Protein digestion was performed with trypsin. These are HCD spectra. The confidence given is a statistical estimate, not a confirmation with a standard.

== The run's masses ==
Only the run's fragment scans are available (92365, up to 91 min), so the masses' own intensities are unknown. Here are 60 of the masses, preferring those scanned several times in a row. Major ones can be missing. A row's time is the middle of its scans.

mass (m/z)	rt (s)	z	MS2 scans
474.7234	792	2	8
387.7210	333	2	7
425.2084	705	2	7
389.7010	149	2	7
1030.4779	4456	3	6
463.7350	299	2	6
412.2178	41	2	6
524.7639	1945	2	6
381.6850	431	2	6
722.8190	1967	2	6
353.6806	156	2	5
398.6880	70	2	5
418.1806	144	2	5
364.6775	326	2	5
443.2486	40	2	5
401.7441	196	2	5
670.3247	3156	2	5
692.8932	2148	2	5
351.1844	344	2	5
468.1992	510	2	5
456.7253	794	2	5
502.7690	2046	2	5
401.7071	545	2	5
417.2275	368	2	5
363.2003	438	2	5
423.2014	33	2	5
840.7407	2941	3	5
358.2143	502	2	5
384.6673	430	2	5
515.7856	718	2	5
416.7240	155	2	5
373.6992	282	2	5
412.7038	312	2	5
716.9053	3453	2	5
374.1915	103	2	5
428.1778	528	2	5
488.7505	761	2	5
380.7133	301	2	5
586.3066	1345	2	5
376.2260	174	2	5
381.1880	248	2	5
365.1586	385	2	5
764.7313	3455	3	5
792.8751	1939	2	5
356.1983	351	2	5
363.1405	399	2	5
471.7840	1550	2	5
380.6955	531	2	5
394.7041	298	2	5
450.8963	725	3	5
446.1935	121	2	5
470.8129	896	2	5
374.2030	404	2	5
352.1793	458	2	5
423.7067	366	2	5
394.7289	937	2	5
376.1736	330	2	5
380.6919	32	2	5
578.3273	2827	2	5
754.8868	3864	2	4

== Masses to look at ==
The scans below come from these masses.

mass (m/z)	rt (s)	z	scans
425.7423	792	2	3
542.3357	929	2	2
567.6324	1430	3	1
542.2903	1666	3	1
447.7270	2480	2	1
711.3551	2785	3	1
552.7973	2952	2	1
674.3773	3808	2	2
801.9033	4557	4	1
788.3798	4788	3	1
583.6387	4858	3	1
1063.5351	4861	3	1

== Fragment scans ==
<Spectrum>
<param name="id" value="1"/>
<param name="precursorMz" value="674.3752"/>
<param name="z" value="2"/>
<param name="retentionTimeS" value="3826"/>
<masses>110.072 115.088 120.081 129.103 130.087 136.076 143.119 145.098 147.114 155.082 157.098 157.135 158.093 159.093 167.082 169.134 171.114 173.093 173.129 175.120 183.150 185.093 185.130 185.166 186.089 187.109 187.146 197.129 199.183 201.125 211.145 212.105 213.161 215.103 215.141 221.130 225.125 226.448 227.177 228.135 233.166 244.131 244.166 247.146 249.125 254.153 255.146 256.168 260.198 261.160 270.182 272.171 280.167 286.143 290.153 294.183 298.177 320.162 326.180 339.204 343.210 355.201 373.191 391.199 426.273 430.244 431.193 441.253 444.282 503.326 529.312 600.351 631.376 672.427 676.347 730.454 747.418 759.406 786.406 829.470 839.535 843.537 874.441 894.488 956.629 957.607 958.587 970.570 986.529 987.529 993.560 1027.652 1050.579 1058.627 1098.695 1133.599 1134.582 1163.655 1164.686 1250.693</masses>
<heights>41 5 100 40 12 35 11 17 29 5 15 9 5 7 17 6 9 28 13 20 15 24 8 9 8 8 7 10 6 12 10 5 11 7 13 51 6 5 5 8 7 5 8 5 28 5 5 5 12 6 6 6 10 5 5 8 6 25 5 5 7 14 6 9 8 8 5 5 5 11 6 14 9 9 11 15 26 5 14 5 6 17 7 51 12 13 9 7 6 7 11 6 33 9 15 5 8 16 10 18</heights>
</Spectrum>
Possible peptides:
1) PSLGVFFASVAPR - uncertain, 50%
2) PSIGVFFASVAPR - uncertain, 50%
I/L variants: identical fragment masses.
Fragment assignments (first sequence): imm(F) at 120.081, a(2) at 157.098, y(1)-NH3 at 158.093, b(2)-H2O at 167.082, y(1) at 175.120, b(2) at 185.093, y(2)-NH3 at 255.146, a(3) at 270.182, y(2) at 272.171, b(3)-H2O at 280.167, b(3) at 298.177, y(3)-NH3 at 326.180, y(3) at 343.210, b(4) at 355.201, y(5) at 529.312, y(6) at 600.351, y(7) at 747.418, y(8) at 894.488, b(10)-H2O at 987.529, y(9) at 993.560, y(10) at 1050.579, y(11) at 1163.655, y(12) at 1250.693

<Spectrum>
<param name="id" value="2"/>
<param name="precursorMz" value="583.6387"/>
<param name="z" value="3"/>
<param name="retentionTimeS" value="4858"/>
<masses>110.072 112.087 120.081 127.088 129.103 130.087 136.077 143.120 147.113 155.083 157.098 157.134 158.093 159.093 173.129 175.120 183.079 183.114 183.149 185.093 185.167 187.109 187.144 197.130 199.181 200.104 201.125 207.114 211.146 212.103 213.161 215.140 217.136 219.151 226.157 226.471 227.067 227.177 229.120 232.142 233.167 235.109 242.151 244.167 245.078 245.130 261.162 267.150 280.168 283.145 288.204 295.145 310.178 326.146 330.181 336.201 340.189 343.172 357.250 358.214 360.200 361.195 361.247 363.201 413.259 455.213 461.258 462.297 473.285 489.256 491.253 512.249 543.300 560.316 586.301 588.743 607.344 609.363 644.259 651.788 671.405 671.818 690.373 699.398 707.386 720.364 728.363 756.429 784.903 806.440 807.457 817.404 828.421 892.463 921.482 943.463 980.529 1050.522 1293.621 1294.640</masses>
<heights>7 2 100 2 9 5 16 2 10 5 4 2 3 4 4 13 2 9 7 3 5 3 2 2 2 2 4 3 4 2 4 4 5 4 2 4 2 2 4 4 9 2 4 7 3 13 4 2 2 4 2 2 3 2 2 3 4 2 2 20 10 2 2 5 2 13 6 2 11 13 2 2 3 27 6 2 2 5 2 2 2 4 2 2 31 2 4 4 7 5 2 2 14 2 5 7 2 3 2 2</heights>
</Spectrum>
Possible peptides:
1) PFLMPIEDVFSIQGR - secure, 99%
Fragment assignments: imm(R-NH3) at 112.087, imm(F) at 120.081, y(1)-NH3 at 158.093, internal SI-CO at 173.129, y(1) at 175.120, internal SI-H2O at 183.114, internal PI-CO at 183.149, internal SI at 201.125, internal FS-CO at 207.114, internal PI at 211.146, a(2) at 217.136, internal ED-H2O at 227.067, y(2) at 232.142, internal FL-CO at 233.167, internal FS at 235.109, internal IQ at 242.151, internal ED at 245.078, b(2) at 245.130, internal FL at 261.162, internal PIE at 340.189, y(3)-NH3 at 343.172, b(3) at 358.214, y(3) at 360.200, internal PIED at 455.213, a(4) at 461.258, y(4) at 473.285, b(4) at 489.256, y(5) at 560.316, b(5) at 586.301, b(6) at 699.398, y(6) at 707.386, y(8) at 921.482, b(8) at 943.463, y(9) at 1050.522

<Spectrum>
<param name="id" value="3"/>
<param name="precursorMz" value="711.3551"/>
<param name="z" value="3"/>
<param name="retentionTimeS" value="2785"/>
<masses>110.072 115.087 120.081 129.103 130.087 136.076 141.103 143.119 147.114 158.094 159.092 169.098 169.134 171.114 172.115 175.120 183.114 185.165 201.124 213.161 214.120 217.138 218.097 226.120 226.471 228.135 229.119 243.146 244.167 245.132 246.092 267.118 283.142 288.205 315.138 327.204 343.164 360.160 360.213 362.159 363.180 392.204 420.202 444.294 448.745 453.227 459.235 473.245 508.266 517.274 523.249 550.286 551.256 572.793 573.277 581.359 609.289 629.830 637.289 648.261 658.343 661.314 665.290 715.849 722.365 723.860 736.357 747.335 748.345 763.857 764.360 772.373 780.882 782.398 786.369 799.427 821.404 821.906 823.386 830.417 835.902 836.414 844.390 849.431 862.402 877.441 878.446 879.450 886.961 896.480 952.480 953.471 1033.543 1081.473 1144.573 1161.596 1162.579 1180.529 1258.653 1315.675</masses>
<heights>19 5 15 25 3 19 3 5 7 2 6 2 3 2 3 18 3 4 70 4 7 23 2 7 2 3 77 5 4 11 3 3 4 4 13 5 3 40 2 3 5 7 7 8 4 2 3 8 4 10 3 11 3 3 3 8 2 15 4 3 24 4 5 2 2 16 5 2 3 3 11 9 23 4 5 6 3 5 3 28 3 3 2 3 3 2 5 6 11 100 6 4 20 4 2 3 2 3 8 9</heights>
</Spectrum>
Possible peptides:
1) DLMIVNMGPQHPSMHGVLR - secure, 99%
Fragment assignments: imm(H) at 110.072, y(1)-NH3 at 158.094, y(1) at 175.120, internal IV-CO at 185.165, a(2) at 201.124, internal IV at 213.161, internal VN at 214.120, internal LM-CO at 217.138, internal NM-CO at 218.097, internal PQ at 226.120, b(2) at 229.119, internal LM at 245.132, internal NM at 246.092, internal GPQ at 283.142, y(2) at 288.205, internal IVN at 327.204, b(3) at 360.160, internal PQH at 363.180, internal GPQH at 420.202, y(4) at 444.294, y(8)^2+ at 448.745, b(4) at 473.245, y(9)-H2O^2+ at 508.266, y(9)^2+ at 517.274, y(10)-NH3^2+ at 572.793, y(5) at 581.359, internal PSMHGV at 609.289, y(11)^2+ at 629.830, y(12)^2+ at 658.343, y(13)^2+ at 723.860, y(14)-NH3^2+ at 772.373, y(14)^2+ at 780.882, y(7)-NH3 at 782.398, y(7) at 799.427, y(15)-H2O^2+ at 821.404, y(15)-NH3^2+ at 821.906, y(15)^2+ at 830.417, y(16)-NH3^2+ at 878.446, y(8)-NH3 at 879.450, y(16)^2+ at 886.961, y(8) at 896.480, y(17)^2+ at 952.480, b(9)-H2O at 953.471, y(9) at 1033.543, y(10)-NH3 at 1144.573, y(10) at 1161.596, y(11) at 1258.653, y(12) at 1315.675

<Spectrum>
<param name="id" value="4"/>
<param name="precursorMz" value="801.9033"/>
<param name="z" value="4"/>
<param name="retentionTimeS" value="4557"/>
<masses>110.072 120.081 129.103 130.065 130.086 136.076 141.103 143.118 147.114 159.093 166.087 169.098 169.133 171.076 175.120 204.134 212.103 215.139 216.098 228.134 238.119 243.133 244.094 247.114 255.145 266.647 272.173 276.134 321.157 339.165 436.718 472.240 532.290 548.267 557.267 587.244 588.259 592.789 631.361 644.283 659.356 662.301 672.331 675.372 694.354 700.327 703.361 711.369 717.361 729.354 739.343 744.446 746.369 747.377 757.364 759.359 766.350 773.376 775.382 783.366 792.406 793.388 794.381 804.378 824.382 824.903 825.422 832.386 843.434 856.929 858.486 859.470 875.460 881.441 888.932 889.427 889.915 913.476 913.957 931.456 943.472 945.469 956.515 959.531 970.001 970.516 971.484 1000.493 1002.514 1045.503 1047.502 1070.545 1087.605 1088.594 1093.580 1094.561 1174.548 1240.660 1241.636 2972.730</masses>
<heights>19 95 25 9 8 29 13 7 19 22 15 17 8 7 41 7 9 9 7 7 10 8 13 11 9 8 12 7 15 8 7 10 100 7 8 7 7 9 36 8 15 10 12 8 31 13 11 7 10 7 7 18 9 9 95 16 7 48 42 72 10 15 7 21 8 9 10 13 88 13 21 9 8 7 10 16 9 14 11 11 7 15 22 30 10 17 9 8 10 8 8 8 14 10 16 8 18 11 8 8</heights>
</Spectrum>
Possible peptides:
1) VM(ox)QTWLPASTALLEMM(ox)IYHLPSPSTAQR - uncertain, 45%
2) VM(ox)QTWLPASTALLEM(ox)MIYHLPSPSTAQR - uncertain, 45%
Localization is not certain.
Fragment assignments (first sequence): imm(H) at 110.072, imm(Y) at 136.076, imm(W) at 159.093, y(1) at 175.120, b(2) at 247.114, b(5)-H2O at 644.283, y(6) at 659.356, b(5) at 662.301, y(7)-NH3 at 729.354, y(7) at 746.369, b(6)-H2O at 757.364, b(6) at 775.382, y(8)-H2O at 825.422, y(8) at 843.434, y(15)-CH4SO^2+ at 856.929, y(15)^2+ at 888.932, y(15)^2+ M+1 at 889.427, y(16)-CH4SO^2+ at 913.476, b(8) at 943.472, y(16)^2+ at 945.469, y(9) at 956.515, y(10) at 1093.580

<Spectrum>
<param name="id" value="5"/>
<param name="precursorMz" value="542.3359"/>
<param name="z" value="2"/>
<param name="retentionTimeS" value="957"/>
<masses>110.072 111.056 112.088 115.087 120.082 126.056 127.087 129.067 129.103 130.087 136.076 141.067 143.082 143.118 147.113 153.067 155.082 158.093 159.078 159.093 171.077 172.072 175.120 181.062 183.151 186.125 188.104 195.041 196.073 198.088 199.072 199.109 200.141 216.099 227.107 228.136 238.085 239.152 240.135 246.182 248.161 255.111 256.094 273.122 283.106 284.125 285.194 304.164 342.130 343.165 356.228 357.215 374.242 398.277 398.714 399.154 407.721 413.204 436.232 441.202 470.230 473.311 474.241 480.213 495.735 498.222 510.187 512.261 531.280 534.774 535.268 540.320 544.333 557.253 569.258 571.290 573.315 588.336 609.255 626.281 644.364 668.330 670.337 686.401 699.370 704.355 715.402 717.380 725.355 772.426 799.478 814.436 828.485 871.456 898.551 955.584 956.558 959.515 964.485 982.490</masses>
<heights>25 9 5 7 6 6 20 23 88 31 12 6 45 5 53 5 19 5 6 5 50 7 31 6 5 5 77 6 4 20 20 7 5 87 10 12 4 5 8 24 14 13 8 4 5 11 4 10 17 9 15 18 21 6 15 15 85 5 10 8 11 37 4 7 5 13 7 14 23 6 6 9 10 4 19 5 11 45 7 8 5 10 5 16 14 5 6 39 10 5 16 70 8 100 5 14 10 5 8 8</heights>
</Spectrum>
Possible peptides:
1) KGVLIVNNAR - probable, 90%
Fragment assignments: imm(R-NH3) at 112.088, y(1)-NH3 at 158.093, y(1) at 175.120, b(2) at 186.125, b(3) at 285.194, b(4) at 398.277, y(4) at 474.241, y(5) at 573.315, y(6) at 686.401, y(7) at 799.478, y(8) at 898.551, y(9) at 955.584

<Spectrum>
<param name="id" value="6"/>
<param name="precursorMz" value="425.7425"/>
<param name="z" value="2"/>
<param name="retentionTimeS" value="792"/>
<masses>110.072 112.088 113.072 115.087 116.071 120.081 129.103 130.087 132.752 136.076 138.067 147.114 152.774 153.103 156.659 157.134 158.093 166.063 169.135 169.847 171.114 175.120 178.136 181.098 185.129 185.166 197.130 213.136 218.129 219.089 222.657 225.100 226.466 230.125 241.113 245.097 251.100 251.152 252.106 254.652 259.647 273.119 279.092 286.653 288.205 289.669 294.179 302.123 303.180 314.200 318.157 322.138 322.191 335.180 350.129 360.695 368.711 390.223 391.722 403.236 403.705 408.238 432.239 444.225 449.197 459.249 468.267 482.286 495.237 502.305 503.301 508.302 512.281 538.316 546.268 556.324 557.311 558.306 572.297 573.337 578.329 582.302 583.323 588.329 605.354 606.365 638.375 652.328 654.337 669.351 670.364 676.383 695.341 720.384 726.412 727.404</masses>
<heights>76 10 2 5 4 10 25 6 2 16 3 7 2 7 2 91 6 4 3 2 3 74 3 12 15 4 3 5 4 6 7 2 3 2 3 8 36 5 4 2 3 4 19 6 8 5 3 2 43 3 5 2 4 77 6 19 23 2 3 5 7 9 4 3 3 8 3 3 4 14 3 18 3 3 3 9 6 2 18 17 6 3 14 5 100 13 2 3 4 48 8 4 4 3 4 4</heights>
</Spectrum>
Possible peptides: unidentified

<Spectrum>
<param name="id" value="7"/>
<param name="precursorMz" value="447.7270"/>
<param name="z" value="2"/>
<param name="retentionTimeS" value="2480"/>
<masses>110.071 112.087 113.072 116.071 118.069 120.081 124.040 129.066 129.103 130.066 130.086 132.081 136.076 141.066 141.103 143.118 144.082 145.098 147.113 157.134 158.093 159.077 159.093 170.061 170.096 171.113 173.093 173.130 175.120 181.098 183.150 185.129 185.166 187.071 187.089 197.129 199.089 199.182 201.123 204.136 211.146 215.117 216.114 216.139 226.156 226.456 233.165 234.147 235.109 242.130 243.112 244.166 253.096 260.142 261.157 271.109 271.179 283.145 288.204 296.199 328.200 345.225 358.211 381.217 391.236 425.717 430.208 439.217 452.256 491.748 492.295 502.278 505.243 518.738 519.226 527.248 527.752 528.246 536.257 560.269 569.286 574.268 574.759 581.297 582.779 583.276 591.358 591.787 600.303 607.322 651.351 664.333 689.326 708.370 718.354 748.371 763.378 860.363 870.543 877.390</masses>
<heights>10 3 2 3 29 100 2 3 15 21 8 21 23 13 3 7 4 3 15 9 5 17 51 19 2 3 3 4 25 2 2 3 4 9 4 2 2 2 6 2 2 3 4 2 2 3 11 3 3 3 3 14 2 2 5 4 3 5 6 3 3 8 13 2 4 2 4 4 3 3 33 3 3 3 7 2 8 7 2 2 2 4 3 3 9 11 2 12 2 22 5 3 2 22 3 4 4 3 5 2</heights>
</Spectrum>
Possible peptides:
1) WTDFGLR - secure, 99%
Fragment assignments: imm(R-NH3) at 112.087, imm(F) at 120.081, y(1)-NH3 at 158.093, imm(W) at 159.093, y(1) at 175.120, a(2) at 260.142, y(2)-NH3 at 271.179, y(2) at 288.204, y(3)-NH3 at 328.200, y(3) at 345.225, parent-NH3^2+ at 439.217, y(4) at 492.295, y(5) at 607.322, y(6) at 708.370

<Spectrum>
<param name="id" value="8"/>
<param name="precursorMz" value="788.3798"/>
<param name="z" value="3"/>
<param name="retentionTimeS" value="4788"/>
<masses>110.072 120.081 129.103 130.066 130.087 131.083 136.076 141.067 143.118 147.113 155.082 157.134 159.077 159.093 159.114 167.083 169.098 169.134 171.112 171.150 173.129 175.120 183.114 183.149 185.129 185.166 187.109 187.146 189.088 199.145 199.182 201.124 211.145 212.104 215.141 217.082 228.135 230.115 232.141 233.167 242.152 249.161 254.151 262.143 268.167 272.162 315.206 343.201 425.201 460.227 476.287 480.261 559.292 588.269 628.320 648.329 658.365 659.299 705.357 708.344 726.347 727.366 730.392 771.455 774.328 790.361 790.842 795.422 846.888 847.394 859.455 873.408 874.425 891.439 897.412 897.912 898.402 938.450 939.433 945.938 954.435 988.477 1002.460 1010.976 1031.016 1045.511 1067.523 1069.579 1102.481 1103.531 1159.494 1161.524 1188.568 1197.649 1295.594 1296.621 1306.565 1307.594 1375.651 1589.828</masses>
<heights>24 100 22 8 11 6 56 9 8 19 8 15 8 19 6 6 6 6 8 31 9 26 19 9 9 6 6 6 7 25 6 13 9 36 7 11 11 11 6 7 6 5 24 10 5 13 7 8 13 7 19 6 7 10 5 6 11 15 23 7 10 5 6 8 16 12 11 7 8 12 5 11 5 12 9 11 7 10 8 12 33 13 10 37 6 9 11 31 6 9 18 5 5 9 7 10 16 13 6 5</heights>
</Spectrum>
Possible peptides:
1) GTAILNTIFDSYGPWGGDISTR plus a sodium ion in place of a proton (+21.982 Da), site not determined - probable, 90%
Fragment assignments: imm(F) at 120.081, a(2) at 131.083, imm(Y) at 136.076, b(2)-H2O at 141.067, b(2) at 159.077, imm(W) at 159.093, y(1) at 175.120, b(3)-H2O at 212.104, b(3) at 230.115, a(4) at 315.206, b(4) at 343.201, y(4) at 476.287, y(6) at 648.329, y(7) at 705.357, y(15)^2+ at 846.888, y(15)^2+ M+1 at 847.394, y(8) at 891.439, y(16)^2+ at 897.412, y(16)^2+ M+1 at 897.912, y(17)^2+ at 954.435, y(9) at 988.477, y(18)-NH3^2+ at 1002.460, y(18)^2+ at 1010.976, y(10) at 1045.511, y(19)^2+ at 1067.523, y(12) at 1295.594, b(13) at 1375.651

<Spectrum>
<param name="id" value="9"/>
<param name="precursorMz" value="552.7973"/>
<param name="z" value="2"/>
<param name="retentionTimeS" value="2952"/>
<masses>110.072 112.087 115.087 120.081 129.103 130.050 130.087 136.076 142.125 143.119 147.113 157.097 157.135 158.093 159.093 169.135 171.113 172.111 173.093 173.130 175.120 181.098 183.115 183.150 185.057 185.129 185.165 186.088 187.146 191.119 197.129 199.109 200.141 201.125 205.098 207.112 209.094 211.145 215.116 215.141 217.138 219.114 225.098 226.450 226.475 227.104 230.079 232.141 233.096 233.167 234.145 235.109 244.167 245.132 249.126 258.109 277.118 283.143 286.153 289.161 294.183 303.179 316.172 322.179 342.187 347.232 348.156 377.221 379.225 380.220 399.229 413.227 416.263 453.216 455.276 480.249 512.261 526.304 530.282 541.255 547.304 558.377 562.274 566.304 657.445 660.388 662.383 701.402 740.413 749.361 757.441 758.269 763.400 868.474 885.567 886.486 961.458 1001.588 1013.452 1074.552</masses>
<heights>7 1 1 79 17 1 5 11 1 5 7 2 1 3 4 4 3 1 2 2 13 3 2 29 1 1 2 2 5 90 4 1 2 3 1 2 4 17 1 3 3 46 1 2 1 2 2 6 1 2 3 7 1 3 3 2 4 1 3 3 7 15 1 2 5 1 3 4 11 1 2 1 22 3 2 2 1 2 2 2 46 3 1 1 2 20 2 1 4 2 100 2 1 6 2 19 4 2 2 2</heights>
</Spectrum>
Possible peptides:
1) AFEPIMLAGR - secure, 99%
Fragment assignments: imm(R-NH3) at 112.087, imm(F) at 120.081, internal LA-CO at 157.135, y(1)-NH3 at 158.093, y(1) at 175.120, internal PI-CO at 183.150, internal LA at 185.129, a(2) at 191.119, internal EP-CO at 199.109, internal EP-H2O at 209.094, internal PI at 211.145, y(2)-NH3 at 215.116, internal IM-CO at 217.138, b(2) at 219.114, internal EP at 227.104, y(2) at 232.141, internal IM at 245.132, internal FE-CO at 249.126, internal FE at 277.118, y(3)-NH3 at 286.153, y(3) at 303.179, internal MLA at 316.172, internal PIM at 342.187, b(3) at 348.156, y(7)^2+ at 379.225, y(4) at 416.263, internal PIMLA at 526.304, y(5)-NH3 at 530.282, y(5) at 547.304, y(6) at 660.388, y(7)-NH3 at 740.413, y(7) at 757.441, y(8)-H2O at 868.474, y(8) at 886.486

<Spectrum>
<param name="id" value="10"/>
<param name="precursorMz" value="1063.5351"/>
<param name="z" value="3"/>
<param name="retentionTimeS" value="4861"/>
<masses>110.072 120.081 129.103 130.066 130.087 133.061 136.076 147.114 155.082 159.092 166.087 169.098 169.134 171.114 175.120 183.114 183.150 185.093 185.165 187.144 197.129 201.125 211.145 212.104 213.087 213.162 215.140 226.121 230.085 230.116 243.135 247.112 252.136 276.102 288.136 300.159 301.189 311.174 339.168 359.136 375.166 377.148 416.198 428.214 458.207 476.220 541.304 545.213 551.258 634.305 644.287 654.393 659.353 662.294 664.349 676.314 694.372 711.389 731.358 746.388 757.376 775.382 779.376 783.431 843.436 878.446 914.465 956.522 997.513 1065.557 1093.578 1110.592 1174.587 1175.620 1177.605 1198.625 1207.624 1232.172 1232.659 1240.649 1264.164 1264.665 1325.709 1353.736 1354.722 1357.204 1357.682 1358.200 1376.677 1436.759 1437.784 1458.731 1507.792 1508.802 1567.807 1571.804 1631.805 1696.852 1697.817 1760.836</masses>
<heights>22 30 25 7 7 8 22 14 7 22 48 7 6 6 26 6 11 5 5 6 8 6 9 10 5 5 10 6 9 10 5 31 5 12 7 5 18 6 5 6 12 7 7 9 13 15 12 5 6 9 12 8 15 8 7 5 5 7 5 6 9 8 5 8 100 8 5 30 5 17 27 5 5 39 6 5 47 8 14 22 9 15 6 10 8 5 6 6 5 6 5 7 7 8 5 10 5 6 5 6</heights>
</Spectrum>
Possible peptides:
1) VM(ox)QTWLPASTALLEMMIYHLPSPSTAQR - secure, 99%
Fragment assignments: imm(H) at 110.072, imm(Y) at 136.076, imm(W) at 159.092, y(1) at 175.120, b(2)-CH4SO at 183.114, b(2) at 247.112, b(3)-CH4SO at 311.174, b(3) at 375.166, internal M(ox)QT at 377.148, internal QTW at 416.198, internal PASTA at 428.214, b(4)-H2O at 458.207, b(4) at 476.220, internal PASTAL at 541.304, a(5) at 634.305, b(5)-H2O at 644.287, y(6) at 659.353, b(5) at 662.294, b(6)-CH4SO at 711.389, y(7) at 746.388, b(6)-H2O at 757.376, b(6) at 775.382, y(8) at 843.436, y(9) at 956.522, y(10) at 1093.578, y(22)-H2O^2+ at 1198.625, y(22)^2+ at 1207.624, y(23)^2+ at 1264.164, y(23)^2+ M+1 at 1264.665, y(24)^2+ at 1357.204, b(24)^2+ at 1357.682, y(14) at 1631.805, y(15) at 1760.836

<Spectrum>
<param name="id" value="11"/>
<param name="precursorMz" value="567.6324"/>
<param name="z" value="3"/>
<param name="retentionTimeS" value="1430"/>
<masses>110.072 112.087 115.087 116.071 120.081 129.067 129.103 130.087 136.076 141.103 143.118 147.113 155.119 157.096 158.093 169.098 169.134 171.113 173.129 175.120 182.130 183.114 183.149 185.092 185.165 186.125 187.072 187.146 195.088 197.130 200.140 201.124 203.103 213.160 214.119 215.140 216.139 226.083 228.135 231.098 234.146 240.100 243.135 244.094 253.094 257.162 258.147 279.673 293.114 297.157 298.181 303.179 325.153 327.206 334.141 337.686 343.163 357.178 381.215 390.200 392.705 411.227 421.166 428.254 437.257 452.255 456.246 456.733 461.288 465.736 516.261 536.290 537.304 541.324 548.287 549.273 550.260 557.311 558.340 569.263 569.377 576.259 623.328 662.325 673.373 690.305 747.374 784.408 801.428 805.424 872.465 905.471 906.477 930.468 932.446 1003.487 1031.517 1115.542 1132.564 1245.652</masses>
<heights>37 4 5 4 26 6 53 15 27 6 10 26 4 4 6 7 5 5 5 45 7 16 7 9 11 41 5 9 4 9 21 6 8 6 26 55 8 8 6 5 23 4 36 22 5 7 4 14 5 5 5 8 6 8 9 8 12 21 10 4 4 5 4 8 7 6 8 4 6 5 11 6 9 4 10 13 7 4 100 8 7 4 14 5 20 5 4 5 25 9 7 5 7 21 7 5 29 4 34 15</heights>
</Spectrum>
Possible peptides:
1) IENVLTTEQDPSAKR - secure, 99%
Fragment assignments: imm(R-NH3) at 112.087, y(1)-NH3 at 158.093, y(1) at 175.120, a(2) at 215.140, b(2) at 243.135, y(5)^2+ at 279.673, internal ENV-H2O at 325.153, internal NVL at 327.206, internal ENV at 343.163, b(3) at 357.178, y(7)-NH3^2+ at 392.705, a(4) at 428.254, b(4) at 456.246, y(8)-H2O^2+ at 456.733, y(4) at 461.288, y(8)^2+ at 465.736, y(9)^2+ at 516.261, y(5) at 558.340, y(11)^2+ at 623.328, y(6) at 673.373, y(7)-NH3 at 784.408, y(7) at 801.428, y(8) at 930.468, y(9) at 1031.517, y(10)-NH3 at 1115.542, y(10) at 1132.564, y(11) at 1245.652

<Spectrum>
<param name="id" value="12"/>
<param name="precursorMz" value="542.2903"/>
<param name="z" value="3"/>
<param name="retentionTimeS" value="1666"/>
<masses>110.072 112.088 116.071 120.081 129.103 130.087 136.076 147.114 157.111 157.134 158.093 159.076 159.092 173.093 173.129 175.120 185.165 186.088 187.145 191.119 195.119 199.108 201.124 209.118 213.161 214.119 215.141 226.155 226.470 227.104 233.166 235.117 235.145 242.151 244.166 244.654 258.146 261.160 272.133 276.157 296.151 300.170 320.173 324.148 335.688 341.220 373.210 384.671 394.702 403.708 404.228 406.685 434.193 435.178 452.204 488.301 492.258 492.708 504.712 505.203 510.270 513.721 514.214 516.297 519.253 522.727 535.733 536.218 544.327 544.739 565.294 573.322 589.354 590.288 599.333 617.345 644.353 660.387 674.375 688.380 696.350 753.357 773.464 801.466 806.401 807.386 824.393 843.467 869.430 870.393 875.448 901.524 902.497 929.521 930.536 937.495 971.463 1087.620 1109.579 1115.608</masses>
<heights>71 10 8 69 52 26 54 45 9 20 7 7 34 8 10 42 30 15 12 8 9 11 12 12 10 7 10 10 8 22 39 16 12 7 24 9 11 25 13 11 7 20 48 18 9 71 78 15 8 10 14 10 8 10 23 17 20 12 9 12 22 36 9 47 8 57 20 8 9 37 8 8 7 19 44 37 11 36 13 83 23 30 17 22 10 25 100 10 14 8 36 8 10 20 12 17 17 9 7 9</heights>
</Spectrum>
Possible peptides:
1) RYPVTALQWHPEK - secure, 99%
Fragment assignments: imm(H) at 110.072, imm(R-NH3) at 112.088, y(1)-H2O at 129.103, y(1)-NH3 at 130.087, imm(Y) at 136.076, y(1) at 147.114, imm(W) at 159.092, internal TA at 173.093, internal VT-CO at 173.129, internal PE-CO at 199.108, internal VT at 201.124, b(3)^2+ at 209.118, internal PE at 227.104, internal LQ at 242.151, y(2)-H2O at 258.146, y(2) at 276.157, internal WH-CO at 296.151, b(5)-H2O^2+ at 300.170, b(2) at 320.173, internal WH at 324.148, b(6)-H2O^2+ at 335.688, y(3) at 373.210, y(6)-H2O^2+ at 403.708, internal QWH at 452.204, a(4) at 488.301, y(4)-H2O at 492.258, y(4) at 510.270, b(4) at 516.297, internal LQWH at 565.294, b(5)-H2O at 599.333, b(5) at 617.345, y(11)-H2O^2+ at 644.353, a(6) at 660.387, b(6) at 688.380, y(5) at 696.350, b(7) at 801.466, y(6)-H2O at 806.401, y(6)-NH3 at 807.386, a(8) at 901.524, b(8) at 929.521, y(7) at 937.495, y(9) at 1109.579, b(9) at 1115.608

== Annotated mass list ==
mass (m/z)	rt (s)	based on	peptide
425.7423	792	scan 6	no label
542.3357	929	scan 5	KGVLIVNNAR
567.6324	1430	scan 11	IENVLTTEQDPSAKR
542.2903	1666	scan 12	RYPVTALQWHPEK
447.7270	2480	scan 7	WTDFGLR
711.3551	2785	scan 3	DLMIVNMGPQHPSMHGVLR
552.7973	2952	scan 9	AFEPIMLAGR
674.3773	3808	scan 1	PSLGVFFASVAPR (I or L uncertain)
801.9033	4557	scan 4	VM(ox)QTWLPASTALLEMM(ox)IYHLPSPSTAQR (site uncertain)
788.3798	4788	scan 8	GTAILNTIFDSYGPWGGDISTR + a sodium ion in place of a proton (+21.982 Da) (site open)
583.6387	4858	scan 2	PFLMPIEDVFSIQGR
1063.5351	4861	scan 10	VM(ox)QTWLPASTALLEMMIYHLPSPSTAQR